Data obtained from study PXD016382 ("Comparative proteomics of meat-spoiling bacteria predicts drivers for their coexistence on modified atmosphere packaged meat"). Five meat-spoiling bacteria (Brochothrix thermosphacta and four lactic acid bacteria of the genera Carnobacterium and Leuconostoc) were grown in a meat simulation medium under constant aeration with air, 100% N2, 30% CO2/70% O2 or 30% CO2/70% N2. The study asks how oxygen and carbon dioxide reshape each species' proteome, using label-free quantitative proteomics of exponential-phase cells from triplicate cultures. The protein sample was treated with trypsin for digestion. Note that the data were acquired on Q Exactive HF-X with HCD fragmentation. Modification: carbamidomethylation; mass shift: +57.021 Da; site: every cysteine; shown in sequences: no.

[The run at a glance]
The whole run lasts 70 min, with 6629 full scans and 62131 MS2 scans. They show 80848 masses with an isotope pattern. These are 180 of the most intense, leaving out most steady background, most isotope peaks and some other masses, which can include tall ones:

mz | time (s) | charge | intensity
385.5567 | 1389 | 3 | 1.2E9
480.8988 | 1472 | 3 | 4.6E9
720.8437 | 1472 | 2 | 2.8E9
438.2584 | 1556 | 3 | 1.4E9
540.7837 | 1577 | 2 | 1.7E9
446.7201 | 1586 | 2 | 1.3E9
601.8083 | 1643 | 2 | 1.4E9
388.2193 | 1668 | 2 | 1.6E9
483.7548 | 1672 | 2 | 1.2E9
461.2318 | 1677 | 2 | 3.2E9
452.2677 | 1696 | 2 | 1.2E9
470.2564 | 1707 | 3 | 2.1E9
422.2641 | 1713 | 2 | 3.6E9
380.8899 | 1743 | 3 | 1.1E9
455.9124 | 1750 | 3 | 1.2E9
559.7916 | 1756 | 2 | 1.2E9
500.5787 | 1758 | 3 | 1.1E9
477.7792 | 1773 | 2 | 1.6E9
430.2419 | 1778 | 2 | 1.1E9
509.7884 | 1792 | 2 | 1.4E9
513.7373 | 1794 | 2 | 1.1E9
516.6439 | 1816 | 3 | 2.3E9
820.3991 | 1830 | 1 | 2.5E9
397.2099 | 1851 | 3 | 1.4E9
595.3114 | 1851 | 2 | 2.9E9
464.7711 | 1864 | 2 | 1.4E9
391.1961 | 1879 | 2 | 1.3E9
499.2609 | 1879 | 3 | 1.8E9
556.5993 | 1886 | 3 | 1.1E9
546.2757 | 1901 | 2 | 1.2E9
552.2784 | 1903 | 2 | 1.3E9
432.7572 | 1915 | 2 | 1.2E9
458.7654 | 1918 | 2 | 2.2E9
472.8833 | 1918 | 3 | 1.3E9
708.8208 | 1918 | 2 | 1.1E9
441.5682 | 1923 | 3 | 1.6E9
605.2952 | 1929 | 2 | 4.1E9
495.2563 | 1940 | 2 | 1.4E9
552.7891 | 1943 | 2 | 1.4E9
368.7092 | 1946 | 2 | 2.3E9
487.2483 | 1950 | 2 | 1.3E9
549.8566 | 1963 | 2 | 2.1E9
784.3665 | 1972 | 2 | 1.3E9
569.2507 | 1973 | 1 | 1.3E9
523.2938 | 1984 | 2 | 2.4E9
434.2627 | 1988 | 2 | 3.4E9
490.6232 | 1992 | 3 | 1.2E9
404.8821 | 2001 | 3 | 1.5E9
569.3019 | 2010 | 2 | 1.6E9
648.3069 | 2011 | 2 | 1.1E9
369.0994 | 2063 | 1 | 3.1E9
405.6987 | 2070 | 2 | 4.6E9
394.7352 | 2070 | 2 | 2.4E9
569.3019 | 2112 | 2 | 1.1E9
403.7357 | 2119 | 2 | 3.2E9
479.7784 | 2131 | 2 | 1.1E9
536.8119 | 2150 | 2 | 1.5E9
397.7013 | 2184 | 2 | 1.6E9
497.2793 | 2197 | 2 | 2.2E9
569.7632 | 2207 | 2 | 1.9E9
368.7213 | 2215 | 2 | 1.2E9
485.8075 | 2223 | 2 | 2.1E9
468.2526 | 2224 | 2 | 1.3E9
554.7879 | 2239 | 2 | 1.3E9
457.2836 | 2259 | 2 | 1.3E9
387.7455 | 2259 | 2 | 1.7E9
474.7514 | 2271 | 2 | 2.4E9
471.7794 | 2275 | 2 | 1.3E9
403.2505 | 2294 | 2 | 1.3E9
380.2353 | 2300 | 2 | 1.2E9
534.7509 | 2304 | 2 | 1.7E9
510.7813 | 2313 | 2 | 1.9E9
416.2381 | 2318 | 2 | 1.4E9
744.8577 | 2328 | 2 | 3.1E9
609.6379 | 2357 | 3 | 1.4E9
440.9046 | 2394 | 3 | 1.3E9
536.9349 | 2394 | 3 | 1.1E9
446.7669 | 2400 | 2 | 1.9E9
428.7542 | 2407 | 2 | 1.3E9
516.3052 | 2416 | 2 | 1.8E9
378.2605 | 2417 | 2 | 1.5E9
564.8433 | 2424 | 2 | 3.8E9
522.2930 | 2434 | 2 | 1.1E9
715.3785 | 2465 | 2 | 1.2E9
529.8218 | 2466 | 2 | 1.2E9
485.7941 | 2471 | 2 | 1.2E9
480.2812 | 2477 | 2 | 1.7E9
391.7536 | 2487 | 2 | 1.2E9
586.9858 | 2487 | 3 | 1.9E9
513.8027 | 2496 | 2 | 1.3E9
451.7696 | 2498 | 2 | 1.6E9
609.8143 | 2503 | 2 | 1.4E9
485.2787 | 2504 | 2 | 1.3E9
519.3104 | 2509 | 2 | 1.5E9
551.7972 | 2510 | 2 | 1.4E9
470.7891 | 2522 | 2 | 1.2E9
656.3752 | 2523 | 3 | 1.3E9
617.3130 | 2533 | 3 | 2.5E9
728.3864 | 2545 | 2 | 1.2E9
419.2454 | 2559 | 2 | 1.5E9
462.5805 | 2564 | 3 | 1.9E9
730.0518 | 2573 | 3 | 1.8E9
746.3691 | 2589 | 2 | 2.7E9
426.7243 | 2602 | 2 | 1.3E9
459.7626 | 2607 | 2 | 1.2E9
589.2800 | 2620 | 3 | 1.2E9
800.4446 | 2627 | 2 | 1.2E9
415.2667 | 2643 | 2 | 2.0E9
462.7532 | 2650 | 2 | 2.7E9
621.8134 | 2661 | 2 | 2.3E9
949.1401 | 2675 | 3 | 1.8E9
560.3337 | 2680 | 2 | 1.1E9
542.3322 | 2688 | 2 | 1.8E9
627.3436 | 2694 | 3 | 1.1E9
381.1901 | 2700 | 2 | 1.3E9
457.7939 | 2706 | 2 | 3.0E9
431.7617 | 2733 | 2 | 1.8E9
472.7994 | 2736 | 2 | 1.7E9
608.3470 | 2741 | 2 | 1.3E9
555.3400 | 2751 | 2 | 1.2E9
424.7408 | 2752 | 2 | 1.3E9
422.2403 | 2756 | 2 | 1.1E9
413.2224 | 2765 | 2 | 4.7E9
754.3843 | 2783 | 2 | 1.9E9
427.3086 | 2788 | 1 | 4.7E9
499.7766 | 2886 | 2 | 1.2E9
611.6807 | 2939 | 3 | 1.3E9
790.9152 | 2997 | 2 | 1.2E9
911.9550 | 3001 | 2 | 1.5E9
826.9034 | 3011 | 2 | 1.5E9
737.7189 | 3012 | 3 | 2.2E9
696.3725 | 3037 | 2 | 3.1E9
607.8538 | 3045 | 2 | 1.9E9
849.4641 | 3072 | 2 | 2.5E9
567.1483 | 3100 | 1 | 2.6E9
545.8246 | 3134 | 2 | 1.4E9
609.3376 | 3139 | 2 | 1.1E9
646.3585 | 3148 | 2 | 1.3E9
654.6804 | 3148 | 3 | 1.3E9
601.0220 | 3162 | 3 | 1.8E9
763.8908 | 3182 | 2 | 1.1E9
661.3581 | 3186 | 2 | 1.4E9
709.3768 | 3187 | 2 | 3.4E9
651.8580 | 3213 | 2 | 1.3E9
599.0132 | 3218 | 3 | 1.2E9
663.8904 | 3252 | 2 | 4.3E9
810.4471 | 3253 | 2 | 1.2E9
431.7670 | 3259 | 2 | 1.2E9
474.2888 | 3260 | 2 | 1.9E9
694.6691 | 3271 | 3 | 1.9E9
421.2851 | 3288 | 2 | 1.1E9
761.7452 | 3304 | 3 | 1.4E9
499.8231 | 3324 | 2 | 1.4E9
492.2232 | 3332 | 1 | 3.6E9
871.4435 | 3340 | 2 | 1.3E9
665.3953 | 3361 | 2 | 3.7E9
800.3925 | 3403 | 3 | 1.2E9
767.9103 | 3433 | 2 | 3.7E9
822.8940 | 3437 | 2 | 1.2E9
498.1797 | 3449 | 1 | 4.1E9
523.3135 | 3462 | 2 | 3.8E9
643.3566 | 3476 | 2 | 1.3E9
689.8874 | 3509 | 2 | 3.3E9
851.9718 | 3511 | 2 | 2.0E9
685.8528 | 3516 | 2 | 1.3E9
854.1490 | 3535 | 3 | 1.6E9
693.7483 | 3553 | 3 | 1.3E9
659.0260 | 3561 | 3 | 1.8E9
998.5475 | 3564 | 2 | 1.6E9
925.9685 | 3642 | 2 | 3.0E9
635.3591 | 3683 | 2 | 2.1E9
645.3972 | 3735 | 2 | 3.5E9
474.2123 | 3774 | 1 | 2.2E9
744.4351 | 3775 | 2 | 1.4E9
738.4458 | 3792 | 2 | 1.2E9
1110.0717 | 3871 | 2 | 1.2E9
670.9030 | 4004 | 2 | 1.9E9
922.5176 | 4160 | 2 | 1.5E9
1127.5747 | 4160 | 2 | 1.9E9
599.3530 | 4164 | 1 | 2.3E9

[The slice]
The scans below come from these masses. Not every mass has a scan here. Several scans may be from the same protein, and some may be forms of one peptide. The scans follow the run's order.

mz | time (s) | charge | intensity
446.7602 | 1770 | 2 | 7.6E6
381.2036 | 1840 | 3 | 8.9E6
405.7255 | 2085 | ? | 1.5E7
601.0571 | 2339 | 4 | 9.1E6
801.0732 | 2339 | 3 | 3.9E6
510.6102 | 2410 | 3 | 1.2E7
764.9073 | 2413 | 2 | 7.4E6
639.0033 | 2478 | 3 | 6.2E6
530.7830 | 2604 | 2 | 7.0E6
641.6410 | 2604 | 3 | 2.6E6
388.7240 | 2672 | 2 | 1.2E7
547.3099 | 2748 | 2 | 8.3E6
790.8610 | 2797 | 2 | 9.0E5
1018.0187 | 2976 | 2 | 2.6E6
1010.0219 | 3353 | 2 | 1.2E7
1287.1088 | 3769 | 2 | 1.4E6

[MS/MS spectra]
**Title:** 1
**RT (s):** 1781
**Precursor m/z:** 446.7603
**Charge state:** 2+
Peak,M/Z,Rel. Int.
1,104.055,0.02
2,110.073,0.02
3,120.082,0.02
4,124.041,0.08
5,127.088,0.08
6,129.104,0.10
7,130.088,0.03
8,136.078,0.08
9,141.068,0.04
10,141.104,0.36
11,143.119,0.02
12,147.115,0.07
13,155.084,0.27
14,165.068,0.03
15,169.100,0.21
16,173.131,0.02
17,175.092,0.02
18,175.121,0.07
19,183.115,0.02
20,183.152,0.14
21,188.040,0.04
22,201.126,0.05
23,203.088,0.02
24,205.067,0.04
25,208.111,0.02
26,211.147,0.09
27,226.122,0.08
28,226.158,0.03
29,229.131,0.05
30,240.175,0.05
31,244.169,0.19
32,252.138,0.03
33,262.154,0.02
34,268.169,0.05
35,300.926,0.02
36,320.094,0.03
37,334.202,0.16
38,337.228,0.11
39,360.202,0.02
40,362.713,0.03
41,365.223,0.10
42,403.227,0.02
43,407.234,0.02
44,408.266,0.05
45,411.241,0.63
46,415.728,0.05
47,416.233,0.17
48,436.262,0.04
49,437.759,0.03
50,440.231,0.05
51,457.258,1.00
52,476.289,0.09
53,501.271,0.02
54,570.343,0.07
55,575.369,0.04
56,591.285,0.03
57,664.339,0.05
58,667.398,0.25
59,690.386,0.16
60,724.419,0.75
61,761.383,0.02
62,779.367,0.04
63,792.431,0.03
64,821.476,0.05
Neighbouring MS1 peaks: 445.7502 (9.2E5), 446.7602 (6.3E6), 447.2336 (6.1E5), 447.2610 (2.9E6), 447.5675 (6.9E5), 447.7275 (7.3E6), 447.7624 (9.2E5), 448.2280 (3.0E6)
Candidate: APGPIPANR [99%]
Protein: WxL domain-containing protein (RAK27_13215, A0AAW9K848)
Matched peaks: 127.088 = int(PG-CO); 141.104 = a2; 155.084 = int(PG); 169.100 = b2; 175.121 = y1; 183.152 = int(PI-CO); 208.111 = b3-H2O; 211.147 = int(PI); 226.122 = b3; 229.131 = y4^2; 252.138 = int(PGP); 268.169 = int(GPI); 334.202 = y6^2; 360.202 = y3; 362.713 = y7^2; 365.223 = int(PGPI); 408.266 = a5; 411.241 = y8^2; 436.262 = b5; 437.759 = prec-H2O^2; 440.231 = y4-NH3; 457.258 = y4; 570.343 = y5; 667.398 = y6; 724.419 = y7; 821.476 = y8

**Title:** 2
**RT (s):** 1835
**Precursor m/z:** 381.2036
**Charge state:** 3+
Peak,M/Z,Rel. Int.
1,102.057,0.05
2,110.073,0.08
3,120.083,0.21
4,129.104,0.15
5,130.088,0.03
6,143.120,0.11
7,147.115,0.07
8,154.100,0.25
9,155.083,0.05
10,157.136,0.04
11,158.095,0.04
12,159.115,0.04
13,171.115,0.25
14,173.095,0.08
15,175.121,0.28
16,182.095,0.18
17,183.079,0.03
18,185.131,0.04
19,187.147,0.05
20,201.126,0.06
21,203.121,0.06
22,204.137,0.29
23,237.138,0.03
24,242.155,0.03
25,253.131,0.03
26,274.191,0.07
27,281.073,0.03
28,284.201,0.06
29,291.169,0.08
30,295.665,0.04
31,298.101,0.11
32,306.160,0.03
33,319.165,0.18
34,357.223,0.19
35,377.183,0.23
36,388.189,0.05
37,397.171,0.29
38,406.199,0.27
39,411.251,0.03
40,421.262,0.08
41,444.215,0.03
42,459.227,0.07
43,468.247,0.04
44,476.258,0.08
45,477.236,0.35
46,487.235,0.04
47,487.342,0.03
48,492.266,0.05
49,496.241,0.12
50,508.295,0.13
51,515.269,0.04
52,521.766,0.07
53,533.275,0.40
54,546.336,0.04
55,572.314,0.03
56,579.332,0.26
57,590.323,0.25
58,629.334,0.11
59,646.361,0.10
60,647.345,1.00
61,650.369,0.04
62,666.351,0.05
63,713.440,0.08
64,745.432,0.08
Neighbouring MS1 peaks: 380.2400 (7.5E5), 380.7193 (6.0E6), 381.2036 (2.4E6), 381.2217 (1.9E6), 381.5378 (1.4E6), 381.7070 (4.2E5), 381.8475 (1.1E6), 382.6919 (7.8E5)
Candidate: VCHVIGVSDR [99%]
Protein: Transcriptional regulator MraZ (mraZ, A0AAW9JTF8)
Matched peaks: 110.073 = H immonium; 158.095 = y1-NH3; 175.121 = y1; 377.183 = y3; 397.171 = b3; 459.227 = y4-NH3; 468.247 = a4; 476.258 = y4; 496.241 = b4; 515.269 = y5-H2O; 521.766 = y9^2; 533.275 = y5; 629.334 = y6-NH3; 646.361 = y6; 666.351 = b6; 745.432 = y7

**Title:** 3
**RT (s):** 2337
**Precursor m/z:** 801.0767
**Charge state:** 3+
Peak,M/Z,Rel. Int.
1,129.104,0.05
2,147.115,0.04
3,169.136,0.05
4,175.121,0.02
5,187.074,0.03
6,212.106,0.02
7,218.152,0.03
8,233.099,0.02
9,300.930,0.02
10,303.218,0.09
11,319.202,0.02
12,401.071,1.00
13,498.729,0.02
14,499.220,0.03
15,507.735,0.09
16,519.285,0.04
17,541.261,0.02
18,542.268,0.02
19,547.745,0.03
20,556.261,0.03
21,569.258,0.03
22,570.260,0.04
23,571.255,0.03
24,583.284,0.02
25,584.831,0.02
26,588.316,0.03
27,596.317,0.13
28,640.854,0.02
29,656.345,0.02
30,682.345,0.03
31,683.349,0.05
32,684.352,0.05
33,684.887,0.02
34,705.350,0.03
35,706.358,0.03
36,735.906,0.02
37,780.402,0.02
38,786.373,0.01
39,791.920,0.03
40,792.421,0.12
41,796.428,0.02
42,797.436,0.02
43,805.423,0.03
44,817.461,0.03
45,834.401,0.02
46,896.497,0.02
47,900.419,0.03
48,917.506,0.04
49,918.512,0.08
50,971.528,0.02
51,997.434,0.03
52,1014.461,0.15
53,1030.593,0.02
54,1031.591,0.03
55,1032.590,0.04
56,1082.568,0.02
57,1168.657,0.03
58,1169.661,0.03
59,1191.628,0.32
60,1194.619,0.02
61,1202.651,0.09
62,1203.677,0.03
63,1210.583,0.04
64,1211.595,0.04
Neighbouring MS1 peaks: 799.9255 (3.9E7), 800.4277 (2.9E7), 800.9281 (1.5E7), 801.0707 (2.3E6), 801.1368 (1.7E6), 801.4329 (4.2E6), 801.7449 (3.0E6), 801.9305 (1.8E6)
Candidate: GEDGKADLNNPVPNYAQVTDKR [90%]
Protein: WxL domain-containing protein (RAK27_13215, A0AAW9K848)
Matched peaks: 175.121 = y1; 187.074 = b2; 303.218 = y2; 498.729 = b10-H2O^2; 499.220 = b10-NH3^2; 507.735 = b10^2; 547.745 = b11-NH3^2; 556.261 = b11^2; 596.317 = y10^2; 786.373 = b8; 817.461 = y7; 900.419 = b9; 997.434 = b10-NH3; 1014.461 = b10; 1191.628 = y10; 1210.583 = b12; 1211.595 = b12 13C
Likely co-fragmented peptide: MTAQHILVADEATAK, charge 2, m/z 799.93; its peaks: 147.115 = y1; 218.152 = y2; 233.099 = b2; 319.202 = y3; 519.285 = y5; 569.258 = b5; 682.345 = b6; 705.350 = y7; 917.506 = y9; 1030.593 = y10

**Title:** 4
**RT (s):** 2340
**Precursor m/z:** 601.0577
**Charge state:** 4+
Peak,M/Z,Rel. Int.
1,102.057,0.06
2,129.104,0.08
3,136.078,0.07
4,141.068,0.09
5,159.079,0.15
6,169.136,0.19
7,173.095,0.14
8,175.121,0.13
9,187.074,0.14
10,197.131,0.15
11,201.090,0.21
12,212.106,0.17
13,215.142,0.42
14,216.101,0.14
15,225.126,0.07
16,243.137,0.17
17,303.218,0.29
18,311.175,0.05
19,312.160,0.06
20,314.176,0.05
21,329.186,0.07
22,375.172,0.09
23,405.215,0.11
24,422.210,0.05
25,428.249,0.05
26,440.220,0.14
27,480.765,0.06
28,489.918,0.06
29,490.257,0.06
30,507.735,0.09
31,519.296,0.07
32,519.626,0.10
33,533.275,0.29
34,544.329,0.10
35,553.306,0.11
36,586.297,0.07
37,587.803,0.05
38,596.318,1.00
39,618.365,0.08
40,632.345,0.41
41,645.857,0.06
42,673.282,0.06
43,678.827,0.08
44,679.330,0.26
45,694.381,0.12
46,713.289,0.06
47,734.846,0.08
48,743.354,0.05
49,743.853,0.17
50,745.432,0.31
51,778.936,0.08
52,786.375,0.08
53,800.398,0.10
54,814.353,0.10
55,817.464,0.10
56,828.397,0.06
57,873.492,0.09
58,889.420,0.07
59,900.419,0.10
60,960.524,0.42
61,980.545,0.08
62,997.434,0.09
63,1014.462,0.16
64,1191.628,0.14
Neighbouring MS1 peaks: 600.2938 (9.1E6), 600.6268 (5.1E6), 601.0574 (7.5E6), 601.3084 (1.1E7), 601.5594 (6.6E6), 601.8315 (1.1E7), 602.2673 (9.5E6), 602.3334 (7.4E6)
The same neutral mass as scan 3, in a different charge state and at about the same time. Shared peaks include that scan's b9, b10, b10^2, y1, y2, y7, y10 and y10^2.
Candidate: GEDGKADLNNPVPNYAQVTDKR [99%]
Protein: WxL domain-containing protein (RAK27_13215, A0AAW9K848)
Matched peaks: 102.057 = E immonium; 136.078 = Y immonium; 159.079 = a2; 175.121 = y1; 187.074 = b2; 303.218 = y2; 311.175 = int(NPV); 329.186 = int(QVT); 375.172 = int(PNY); 507.735 = b10^2; 519.296 = y4; 587.803 = y10-NH3^2; 596.318 = y10^2; 618.365 = y5; 645.857 = y11^2; 673.282 = b7; 694.381 = y12^2; 786.375 = b8; 817.464 = y7; 828.397 = b16^2; 900.419 = b9; 997.434 = b10-NH3; 1014.462 = b10; 1191.628 = y10

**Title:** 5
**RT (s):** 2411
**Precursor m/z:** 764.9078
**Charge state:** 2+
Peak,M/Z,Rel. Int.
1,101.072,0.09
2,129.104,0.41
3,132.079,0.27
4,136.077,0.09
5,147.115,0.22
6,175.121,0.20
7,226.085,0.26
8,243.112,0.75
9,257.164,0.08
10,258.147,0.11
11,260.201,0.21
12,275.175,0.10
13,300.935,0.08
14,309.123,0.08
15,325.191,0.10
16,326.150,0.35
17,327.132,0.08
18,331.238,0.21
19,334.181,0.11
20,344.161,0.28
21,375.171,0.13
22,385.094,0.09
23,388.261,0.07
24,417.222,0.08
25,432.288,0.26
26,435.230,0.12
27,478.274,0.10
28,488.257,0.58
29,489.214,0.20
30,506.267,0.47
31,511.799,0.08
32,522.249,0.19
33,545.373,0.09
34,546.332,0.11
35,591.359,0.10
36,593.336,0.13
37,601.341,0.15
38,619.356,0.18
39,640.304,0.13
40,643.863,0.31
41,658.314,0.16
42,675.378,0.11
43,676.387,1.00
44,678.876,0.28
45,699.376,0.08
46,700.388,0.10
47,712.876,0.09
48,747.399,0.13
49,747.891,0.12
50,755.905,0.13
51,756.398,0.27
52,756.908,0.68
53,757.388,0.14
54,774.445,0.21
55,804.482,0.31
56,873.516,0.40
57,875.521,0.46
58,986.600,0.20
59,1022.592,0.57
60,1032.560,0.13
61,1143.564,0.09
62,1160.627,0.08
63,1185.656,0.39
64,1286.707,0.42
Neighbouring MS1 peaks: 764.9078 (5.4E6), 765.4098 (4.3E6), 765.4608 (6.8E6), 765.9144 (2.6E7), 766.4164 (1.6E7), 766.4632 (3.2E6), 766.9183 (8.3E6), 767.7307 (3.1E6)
Candidate: NQTYFAKPQYLR [99%]
Protein: WxL domain-containing protein (RAK27_13215, A0AAW9K848)
Matched peaks: 101.072 = Q immonium; 136.077 = Y immonium; 175.121 = y1; 226.085 = b2-NH3; 243.112 = b2; 326.150 = b3-H2O; 327.132 = b3-NH3; 344.161 = b3; 489.214 = b4-H2O; 511.799 = y8^2; 593.336 = y9^2; 643.863 = y10^2; 676.387 = y5; 699.376 = y11-NH3^2; 755.905 = prec-H2O^2; 756.398 = prec-NH3^2; 804.482 = y6; 875.521 = y7; 1022.592 = y8; 1185.656 = y9; 1286.707 = y10

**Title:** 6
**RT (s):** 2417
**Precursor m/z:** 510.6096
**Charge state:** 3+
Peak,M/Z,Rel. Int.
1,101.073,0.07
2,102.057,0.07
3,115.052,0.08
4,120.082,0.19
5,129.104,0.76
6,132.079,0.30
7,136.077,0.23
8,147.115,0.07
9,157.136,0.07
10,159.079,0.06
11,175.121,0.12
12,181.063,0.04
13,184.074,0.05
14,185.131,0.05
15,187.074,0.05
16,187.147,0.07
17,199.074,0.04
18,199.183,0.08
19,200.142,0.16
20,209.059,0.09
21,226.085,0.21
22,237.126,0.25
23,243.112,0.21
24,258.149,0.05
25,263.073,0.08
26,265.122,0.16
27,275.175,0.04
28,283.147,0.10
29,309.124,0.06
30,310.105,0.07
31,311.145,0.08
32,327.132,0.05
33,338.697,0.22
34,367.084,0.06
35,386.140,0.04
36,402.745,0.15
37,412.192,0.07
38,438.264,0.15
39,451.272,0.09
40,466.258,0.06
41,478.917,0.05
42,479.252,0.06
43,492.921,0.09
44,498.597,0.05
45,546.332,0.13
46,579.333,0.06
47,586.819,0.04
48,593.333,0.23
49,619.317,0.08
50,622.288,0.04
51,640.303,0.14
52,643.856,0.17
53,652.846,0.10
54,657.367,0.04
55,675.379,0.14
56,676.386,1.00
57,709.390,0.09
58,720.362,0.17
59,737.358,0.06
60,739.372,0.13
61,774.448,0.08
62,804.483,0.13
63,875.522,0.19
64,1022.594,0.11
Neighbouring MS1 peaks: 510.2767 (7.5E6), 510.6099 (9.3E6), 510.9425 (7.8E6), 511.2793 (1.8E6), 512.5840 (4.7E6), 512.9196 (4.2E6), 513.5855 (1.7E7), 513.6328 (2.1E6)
Candidate: NQTYFAKPQYLR as its M+1 isotope [99%]
Protein: WxL domain-containing protein (RAK27_13215, A0AAW9K848)
Matched peaks: 101.073 = Q immonium; 120.082 = F immonium; 136.077 = Y immonium; 175.121 = y1; 200.142 = int(AK); 226.085 = b2-NH3; 237.126 = int(TY-CO); 243.112 = b2; 265.122 = int(TY); 283.147 = int(YF-CO); 311.145 = int(YF); 327.132 = b3-NH3; 338.697 = y5^2; 402.745 = y6^2; 412.192 = int(TYF); 438.264 = y7^2; 451.272 = y3; 579.333 = y4; 593.333 = y9^2; 643.856 = y10^2; 676.386 = y5; 804.483 = y6; 875.522 = y7; 1022.594 = y8

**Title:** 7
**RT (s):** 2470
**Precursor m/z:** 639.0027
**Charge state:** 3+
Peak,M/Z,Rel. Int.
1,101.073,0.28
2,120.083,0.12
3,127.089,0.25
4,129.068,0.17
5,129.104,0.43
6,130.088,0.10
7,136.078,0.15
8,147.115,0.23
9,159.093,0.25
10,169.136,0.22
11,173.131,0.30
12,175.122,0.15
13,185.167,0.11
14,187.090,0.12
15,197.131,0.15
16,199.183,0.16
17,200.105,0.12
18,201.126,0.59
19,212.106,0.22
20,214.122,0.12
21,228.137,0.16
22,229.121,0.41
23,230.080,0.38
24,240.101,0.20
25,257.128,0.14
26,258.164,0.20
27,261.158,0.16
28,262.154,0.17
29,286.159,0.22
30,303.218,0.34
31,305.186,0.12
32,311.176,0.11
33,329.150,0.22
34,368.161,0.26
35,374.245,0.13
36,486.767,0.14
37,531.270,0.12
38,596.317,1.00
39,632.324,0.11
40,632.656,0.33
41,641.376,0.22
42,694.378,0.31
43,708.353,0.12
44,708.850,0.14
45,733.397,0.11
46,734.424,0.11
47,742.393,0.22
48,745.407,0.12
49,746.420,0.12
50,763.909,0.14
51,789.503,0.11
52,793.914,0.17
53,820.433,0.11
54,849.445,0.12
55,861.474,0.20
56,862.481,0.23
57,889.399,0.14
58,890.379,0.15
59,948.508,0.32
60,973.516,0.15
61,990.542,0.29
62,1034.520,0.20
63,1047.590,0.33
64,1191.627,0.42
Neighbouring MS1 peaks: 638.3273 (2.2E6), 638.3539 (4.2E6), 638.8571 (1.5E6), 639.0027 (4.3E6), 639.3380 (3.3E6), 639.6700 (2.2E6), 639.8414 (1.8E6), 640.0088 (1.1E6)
Relative to scan 4, the neutral mass is about 486.22 Da lighter. Shared peaks include that scan's y1, y2, y10, y10^2 and y12^2.
Candidate: ADLNNPVPNYAQVTDKR [90%]
Protein: WxL domain-containing protein (RAK27_13215, A0AAW9K848)
Matched peaks: 101.073 = Q immonium; 136.078 = Y immonium; 175.122 = y1; 303.218 = y2; 596.317 = y10^2; 694.378 = y12^2; 742.393 = y13-H2O^2; 746.420 = y6; 1191.627 = y10

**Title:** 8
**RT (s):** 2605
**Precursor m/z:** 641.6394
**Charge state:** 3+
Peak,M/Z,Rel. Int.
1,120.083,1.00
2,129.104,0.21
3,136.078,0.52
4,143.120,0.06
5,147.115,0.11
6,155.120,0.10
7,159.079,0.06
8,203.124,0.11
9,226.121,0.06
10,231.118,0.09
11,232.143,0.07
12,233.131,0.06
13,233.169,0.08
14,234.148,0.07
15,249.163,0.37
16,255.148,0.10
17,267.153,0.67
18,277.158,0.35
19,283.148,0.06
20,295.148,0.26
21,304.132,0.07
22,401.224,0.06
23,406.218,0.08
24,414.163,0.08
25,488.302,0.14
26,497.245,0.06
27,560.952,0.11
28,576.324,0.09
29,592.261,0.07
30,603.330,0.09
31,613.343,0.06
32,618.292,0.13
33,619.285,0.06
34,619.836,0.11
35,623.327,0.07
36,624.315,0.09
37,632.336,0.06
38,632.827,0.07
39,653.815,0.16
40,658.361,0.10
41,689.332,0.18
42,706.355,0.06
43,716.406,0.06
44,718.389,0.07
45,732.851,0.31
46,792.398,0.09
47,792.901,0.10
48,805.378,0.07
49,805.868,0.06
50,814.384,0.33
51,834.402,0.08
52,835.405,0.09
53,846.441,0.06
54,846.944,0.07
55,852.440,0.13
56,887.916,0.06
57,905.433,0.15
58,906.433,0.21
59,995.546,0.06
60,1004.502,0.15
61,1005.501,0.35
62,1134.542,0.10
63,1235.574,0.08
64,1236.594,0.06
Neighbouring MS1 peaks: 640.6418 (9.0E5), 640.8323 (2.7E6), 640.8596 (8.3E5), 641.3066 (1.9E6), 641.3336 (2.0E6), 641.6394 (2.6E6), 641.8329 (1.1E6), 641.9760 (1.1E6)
Candidate: FFYSAATECELDKQGR as its M+1 isotope [99%]
Protein: Transcriptional regulator MraZ (mraZ, A0AAW9JTF8)
Matched peaks: 120.083 = F immonium; 136.078 = Y immonium; 159.079 = int(SA); 232.143 = y2; 267.153 = a2; 295.148 = b2; 488.302 = y4; 603.330 = y5; 618.292 = y10^2; 653.815 = y11^2; 689.332 = y12^2; 716.406 = y6; 732.851 = y13^2; 805.378 = y14-H2O^2; 805.868 = y14-NH3^2; 814.384 = y14^2; 887.916 = y15^2; 1005.501 = y8; 1134.542 = y9; 1235.574 = y10

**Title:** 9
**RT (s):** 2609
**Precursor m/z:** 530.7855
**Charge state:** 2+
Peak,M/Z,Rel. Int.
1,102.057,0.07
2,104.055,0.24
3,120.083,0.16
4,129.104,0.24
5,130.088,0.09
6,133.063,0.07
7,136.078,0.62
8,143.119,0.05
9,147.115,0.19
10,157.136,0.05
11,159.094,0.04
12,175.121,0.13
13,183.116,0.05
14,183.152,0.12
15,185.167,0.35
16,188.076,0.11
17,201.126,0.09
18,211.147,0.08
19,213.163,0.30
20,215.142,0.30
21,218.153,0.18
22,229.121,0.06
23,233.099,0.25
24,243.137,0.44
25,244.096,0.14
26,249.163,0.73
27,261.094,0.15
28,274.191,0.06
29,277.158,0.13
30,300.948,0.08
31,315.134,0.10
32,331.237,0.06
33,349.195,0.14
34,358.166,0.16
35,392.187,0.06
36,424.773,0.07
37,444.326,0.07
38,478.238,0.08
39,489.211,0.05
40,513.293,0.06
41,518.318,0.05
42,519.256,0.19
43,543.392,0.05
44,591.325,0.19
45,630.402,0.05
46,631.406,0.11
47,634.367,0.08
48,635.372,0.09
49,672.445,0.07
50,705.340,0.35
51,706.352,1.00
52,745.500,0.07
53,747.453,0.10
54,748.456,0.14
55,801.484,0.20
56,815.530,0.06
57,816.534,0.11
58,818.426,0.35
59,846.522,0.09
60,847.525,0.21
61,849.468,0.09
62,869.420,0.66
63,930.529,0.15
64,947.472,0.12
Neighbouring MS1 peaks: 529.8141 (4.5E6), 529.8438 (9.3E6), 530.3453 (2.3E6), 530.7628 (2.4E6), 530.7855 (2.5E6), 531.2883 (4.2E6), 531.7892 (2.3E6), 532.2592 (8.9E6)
Candidate: IEIWSQER [90%]
Protein: Transcriptional regulator MraZ (mraZ, A0AAW9JTF8)
Matched peaks: 102.057 = E immonium; 159.094 = W immonium; 175.121 = y1; 215.142 = a2; 243.137 = b2; 519.256 = y4; 705.340 = y5; 818.426 = y6; 869.420 = b7-NH3; 947.472 = y7
Likely co-fragmented peptide: MEEEVLLAK, charge 2, m/z 531.29; its peaks: 147.115 = y1; 218.153 = y2; 261.094 = b2; 331.237 = y3; 444.326 = y4; 543.392 = y5; 801.484 = y7; 930.529 = y8

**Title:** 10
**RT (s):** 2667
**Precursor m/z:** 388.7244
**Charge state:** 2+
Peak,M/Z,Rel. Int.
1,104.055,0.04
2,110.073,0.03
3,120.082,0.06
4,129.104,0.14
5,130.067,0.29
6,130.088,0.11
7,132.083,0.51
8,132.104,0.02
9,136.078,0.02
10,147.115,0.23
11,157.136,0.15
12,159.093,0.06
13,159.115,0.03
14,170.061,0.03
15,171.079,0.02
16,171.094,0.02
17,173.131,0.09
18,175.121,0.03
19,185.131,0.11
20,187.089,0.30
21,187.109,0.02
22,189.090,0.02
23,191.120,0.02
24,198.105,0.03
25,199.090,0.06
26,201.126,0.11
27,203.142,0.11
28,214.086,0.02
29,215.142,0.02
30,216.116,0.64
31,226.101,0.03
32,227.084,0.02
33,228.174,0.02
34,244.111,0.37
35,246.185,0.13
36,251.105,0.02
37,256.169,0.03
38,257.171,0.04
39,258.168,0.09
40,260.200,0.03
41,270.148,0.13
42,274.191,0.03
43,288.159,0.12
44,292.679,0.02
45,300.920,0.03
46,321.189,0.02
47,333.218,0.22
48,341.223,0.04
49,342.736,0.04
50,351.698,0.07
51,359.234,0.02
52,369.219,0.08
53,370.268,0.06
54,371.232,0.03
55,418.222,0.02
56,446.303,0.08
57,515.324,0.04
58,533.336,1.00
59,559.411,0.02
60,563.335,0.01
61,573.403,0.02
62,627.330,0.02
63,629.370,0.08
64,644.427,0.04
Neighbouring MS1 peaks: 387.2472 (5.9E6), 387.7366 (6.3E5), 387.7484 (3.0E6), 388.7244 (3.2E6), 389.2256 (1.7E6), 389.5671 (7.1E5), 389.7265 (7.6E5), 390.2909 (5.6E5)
Candidate: GWSLSVK [99%]
Protein: WxL domain-containing protein (RAK27_13215, A0AAW9K848)
Matched peaks: 129.104 = y1-H2O; 130.088 = y1-NH3; 147.115 = y1; 159.093 = W immonium; 159.115 = int(SV-CO); 173.131 = int(SL-CO); 187.109 = int(SV); 201.126 = int(SL); 215.142 = y4-NH3^2; 216.116 = a2; 226.101 = b2-H2O; 228.174 = y2-H2O; 244.111 = b2; 246.185 = y2; 258.168 = y5-H2O^2; 270.148 = int(SLS-H2O); 288.159 = int(SLS); 333.218 = y3; 351.698 = y6-NH3^2; 446.303 = y4; 515.324 = y5-H2O; 533.336 = y5

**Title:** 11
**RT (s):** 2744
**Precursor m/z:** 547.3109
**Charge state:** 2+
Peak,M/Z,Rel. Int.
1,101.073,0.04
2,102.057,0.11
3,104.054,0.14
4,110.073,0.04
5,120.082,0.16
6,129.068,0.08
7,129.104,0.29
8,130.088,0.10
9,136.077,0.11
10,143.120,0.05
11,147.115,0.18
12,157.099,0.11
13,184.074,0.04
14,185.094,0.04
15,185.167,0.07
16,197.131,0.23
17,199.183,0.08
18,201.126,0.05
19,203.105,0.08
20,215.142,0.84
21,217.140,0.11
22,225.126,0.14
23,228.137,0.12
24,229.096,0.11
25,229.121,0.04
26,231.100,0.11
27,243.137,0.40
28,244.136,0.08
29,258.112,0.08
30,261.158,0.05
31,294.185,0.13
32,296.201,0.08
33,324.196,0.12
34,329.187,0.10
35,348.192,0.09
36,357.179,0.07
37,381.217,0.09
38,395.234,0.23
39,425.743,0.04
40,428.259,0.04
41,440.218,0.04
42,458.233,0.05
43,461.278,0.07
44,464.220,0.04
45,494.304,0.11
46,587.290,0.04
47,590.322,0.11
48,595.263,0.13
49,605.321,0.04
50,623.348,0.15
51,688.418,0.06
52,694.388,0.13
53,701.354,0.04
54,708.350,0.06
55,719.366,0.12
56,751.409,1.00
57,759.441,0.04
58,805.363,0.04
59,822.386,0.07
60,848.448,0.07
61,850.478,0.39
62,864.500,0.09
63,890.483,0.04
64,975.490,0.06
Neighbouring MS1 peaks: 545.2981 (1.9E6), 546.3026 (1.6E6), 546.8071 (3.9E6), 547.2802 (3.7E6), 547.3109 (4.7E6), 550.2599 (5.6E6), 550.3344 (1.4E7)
Candidate: ELVGAEVTFK as its M+1 isotope [99%]
Protein: WxL domain-containing protein (RAK27_13215, A0AAW9K848)
Matched peaks: 101.073 = int(GA-CO); 102.057 = a1; 120.082 = F immonium; 129.068 = int(GA); 129.104 = y1-H2O; 130.088 = y1-NH3; 147.115 = y1; 157.099 = int(VG); 201.126 = int(VT); 215.142 = a2; 225.126 = b2-H2O; 228.137 = int(VGA); 229.121 = int(EV); 243.137 = b2; 258.112 = int(GAE); 294.185 = y2; 324.196 = b3-H2O; 357.179 = int(VGAE); 381.217 = b4-H2O; 395.234 = y3; 425.743 = y8^2; 494.304 = y4; 623.348 = y5; 694.388 = y6; 751.409 = y7; 850.478 = y8

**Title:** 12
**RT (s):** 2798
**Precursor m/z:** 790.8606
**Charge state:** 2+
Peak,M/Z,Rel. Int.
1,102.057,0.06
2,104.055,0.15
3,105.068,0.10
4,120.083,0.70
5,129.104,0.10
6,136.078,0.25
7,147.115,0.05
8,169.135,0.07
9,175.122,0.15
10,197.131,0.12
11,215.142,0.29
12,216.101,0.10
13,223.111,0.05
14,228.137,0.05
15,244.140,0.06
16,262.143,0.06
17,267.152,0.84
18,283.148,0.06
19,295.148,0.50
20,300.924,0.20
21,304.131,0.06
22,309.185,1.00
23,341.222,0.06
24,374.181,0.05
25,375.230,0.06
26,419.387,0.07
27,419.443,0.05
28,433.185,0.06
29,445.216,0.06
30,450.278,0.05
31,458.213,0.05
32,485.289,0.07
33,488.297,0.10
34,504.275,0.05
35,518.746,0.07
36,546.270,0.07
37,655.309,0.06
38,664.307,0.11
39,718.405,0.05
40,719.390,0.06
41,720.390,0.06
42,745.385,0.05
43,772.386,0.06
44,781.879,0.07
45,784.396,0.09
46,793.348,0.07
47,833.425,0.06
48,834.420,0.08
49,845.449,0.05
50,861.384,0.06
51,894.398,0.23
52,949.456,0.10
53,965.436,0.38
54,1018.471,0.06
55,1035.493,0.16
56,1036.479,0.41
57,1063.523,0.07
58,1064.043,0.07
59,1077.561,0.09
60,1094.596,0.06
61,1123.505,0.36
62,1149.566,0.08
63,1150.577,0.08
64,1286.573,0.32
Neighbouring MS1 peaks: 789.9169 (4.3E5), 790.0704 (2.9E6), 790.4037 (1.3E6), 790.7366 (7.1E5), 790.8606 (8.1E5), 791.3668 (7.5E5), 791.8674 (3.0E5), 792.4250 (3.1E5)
Candidate: FFYSAATECELDK [99%]
Protein: Transcriptional regulator MraZ (mraZ, A0AAW9JTF8)
Matched peaks: 102.057 = E immonium; 120.083 = F immonium; 129.104 = y1-H2O; 136.078 = Y immonium; 147.115 = y1; 262.143 = y2; 267.152 = a2; 295.148 = b2; 375.230 = y3; 458.213 = b3; 504.275 = y4; 518.746 = y9^2; 664.307 = y5; 793.348 = y6; 894.398 = y7; 965.436 = y8; 1018.471 = y9-H2O; 1036.479 = y9; 1123.505 = y10; 1286.573 = y11

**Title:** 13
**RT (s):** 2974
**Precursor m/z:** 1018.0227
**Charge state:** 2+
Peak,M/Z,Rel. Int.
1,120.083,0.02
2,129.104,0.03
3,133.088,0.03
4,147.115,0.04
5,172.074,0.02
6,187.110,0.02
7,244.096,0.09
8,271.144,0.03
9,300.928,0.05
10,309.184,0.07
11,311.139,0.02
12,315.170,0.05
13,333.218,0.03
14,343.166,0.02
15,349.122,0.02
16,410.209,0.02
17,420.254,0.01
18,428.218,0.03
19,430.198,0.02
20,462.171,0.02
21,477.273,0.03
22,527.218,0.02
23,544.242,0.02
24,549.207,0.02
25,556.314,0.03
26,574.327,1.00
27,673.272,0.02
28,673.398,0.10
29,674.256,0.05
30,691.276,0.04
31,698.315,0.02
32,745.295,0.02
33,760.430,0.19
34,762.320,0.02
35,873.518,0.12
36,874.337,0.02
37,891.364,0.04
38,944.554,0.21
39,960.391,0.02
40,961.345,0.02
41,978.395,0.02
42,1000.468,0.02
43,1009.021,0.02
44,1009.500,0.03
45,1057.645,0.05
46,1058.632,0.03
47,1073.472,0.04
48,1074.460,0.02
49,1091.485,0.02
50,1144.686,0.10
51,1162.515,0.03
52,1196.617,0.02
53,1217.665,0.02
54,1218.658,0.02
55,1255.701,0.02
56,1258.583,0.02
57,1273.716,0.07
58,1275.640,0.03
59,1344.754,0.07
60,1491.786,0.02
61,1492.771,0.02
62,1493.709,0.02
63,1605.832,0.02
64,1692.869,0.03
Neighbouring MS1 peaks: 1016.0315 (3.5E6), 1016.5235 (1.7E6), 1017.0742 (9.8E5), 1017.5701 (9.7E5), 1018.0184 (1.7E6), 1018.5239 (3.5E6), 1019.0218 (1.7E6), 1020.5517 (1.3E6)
Candidate: AGDVSNM(ox)AESIALSVPGSSVK [99%]
Protein: WxL domain-containing protein (RAK27_13215, A0AAW9K848)
Matched peaks: 129.104 = y1-H2O; 147.115 = y1; 187.110 = int(VS); 244.096 = b3; 315.170 = a4; 333.218 = y3; 343.166 = b4; 349.122 = int(SNM(ox)); 420.254 = y4; 428.218 = int(PGSSV); 430.198 = b5; 462.171 = int(NM(ox)AE); 477.273 = y5; 527.218 = b6-NH3; 544.242 = b6; 556.314 = y6-H2O; 574.327 = y6; 673.272 = b7-H2O; 673.398 = y7; 674.256 = b7-NH3; 691.276 = b7; 698.315 = b8-CH4SO; 745.295 = b8-NH3; 760.430 = y8; 762.320 = b8; 873.518 = y9; 874.337 = b9-NH3; 891.364 = b9; 944.554 = y10; 960.391 = b10-H2O; 978.395 = b10; 1009.021 = prec-H2O^2; 1009.500 = prec-NH3^2; 1057.645 = y11; 1073.472 = b11-H2O; 1074.460 = b11-NH3; 1091.485 = b11; 1162.515 = b12; 1255.701 = y13-H2O; 1258.583 = b13-NH3; 1273.716 = y13; 1344.754 = y14; 1491.786 = y15; 1605.832 = y16; 1692.869 = y17

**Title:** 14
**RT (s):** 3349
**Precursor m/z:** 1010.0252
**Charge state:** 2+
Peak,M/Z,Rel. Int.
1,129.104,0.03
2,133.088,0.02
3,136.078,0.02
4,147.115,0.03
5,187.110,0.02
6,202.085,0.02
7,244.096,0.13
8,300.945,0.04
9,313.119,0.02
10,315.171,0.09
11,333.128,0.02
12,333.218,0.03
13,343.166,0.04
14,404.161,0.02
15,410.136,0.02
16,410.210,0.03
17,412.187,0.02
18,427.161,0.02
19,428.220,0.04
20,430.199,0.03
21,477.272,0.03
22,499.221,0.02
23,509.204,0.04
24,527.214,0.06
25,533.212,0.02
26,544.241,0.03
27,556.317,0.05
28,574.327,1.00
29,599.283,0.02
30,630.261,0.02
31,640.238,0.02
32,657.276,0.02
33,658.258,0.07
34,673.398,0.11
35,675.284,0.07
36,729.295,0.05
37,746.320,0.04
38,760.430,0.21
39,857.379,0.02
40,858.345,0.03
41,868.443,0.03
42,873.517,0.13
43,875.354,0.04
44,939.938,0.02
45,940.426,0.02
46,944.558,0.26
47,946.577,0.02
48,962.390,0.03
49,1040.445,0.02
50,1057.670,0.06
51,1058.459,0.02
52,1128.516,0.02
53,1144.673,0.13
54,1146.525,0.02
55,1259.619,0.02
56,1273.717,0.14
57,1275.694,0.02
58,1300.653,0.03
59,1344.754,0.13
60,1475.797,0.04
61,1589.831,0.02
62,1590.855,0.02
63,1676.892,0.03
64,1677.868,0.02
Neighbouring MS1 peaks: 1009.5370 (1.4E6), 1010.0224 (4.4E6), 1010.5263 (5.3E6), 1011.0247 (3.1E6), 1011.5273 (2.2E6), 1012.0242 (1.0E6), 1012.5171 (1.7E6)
Against scan 13, this peptide measures about 15.99 Da lighter. Shared peaks include that scan's y5, y6, y7, y8, y9, y10, y13 and y14. Shifted by that mass: scan 13's b7 to 675.284, b8 to 746.320, b12 to 1146.525, y15 to 1475.797, y16 to 1589.831.
Candidate: AGDVSNMAESIALSVPGSSVK [99%]
Protein: WxL domain-containing protein (RAK27_13215, A0AAW9K848)
Matched peaks: 129.104 = y1-H2O; 147.115 = y1; 187.110 = int(VS); 202.085 = int(SN); 244.096 = b3; 315.171 = a4; 333.128 = int(SNM); 333.218 = y3; 343.166 = b4; 412.187 = b5-H2O; 428.220 = int(PGSSV); 430.199 = b5; 477.272 = y5; 527.214 = b6-NH3; 544.241 = b6; 556.317 = y6-H2O; 574.327 = y6; 657.276 = b7-H2O; 658.258 = b7-NH3; 673.398 = y7; 675.284 = b7; 729.295 = b8-NH3; 746.320 = b8; 760.430 = y8; 858.345 = b9-NH3; 873.517 = y9; 944.558 = y10; 1058.459 = b11-NH3; 1128.516 = b12-H2O; 1144.673 = y12; 1146.525 = b12; 1259.619 = b13; 1273.717 = y13; 1344.754 = y14; 1475.797 = y15; 1589.831 = y16

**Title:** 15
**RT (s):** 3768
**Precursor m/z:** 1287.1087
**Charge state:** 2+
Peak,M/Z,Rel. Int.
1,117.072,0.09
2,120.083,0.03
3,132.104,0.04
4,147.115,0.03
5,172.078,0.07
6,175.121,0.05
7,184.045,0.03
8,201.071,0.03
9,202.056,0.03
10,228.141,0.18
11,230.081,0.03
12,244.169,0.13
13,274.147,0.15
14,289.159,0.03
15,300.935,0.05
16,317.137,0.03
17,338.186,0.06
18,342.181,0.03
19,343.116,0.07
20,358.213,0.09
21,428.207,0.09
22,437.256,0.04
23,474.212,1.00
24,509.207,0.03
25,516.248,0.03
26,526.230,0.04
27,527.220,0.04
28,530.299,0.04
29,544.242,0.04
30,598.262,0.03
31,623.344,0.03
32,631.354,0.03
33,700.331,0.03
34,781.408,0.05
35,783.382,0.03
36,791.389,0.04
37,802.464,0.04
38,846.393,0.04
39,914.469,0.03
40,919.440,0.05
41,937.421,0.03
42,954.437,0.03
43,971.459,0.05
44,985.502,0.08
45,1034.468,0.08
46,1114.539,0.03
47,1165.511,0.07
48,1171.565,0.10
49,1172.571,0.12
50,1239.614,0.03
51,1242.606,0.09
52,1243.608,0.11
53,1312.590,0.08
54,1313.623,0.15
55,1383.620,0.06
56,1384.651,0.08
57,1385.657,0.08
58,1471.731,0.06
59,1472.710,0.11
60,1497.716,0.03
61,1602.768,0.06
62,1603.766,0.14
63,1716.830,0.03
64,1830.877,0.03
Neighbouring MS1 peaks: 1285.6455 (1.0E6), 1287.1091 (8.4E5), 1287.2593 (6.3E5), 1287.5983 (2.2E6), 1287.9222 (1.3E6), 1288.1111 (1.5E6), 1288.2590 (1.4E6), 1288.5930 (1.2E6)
Candidate: NDGTGVAENIMSAAAGEGFGTWVYR [99%]
Protein: WxL domain-containing protein (RAK27_13215, A0AAW9K848)
Matched peaks: 120.083 = F immonium; 175.121 = y1; 230.081 = b2; 338.186 = y2; 437.256 = y3; 516.248 = a6; 526.230 = b6-H2O; 527.220 = b6-NH3; 544.242 = b6; 598.262 = b7-NH3; 623.344 = y4; 781.408 = y6; 954.437 = b10-NH3; 971.459 = b10; 985.502 = y8; 1114.539 = y9; 1171.565 = y10; 1172.571 = y23^2; 1242.606 = y11; 1243.608 = y11 13C; 1471.731 = y14; 1602.768 = y15

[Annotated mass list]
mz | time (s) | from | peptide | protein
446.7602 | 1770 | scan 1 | APGPIPANR | WxL domain-containing protein (A0AAW9K848)
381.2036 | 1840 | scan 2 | VCHVIGVSDR | mraZ
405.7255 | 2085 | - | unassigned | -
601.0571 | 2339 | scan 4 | GEDGKADLNNPVPNYAQVTDKR | WxL domain-containing protein (A0AAW9K848)
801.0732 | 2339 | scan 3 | GEDGKADLNNPVPNYAQVTDKR | WxL domain-containing protein (A0AAW9K848)
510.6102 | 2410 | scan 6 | NQTYFAKPQYLR as its M+1 isotope | WxL domain-containing protein (A0AAW9K848)
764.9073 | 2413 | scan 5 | NQTYFAKPQYLR | WxL domain-containing protein (A0AAW9K848)
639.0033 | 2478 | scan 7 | ADLNNPVPNYAQVTDKR | WxL domain-containing protein (A0AAW9K848)
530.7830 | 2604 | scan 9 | IEIWSQER | mraZ
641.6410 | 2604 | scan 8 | FFYSAATECELDKQGR as its M+1 isotope | mraZ
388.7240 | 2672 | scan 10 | GWSLSVK | WxL domain-containing protein (A0AAW9K848)
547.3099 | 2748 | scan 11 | ELVGAEVTFK as its M+1 isotope | WxL domain-containing protein (A0AAW9K848)
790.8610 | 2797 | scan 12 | FFYSAATECELDK | mraZ
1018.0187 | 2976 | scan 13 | AGDVSNM(ox)AESIALSVPGSSVK | WxL domain-containing protein (A0AAW9K848)
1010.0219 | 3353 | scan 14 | AGDVSNMAESIALSVPGSSVK | WxL domain-containing protein (A0AAW9K848)
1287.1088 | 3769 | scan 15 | NDGTGVAENIMSAAAGEGFGTWVYR | WxL domain-containing protein (A0AAW9K848)

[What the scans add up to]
- Scans 1, 3, 4, 5, 6, 7, 10, 11, 13, 14 and 15: 8 peptides of WxL domain-containing protein (RAK27_13215, A0AAW9K848). These scans cover residues 28-36, 104-137, 142-148, 161-170 and 194-239 of its 261 residues.
- Scans 2, 8, 9 and 12: 4 peptides of Transcriptional regulator MraZ (mraZ, A0AAW9JTF8). These scans cover residues 71-86 and 102-119 of its 143 residues.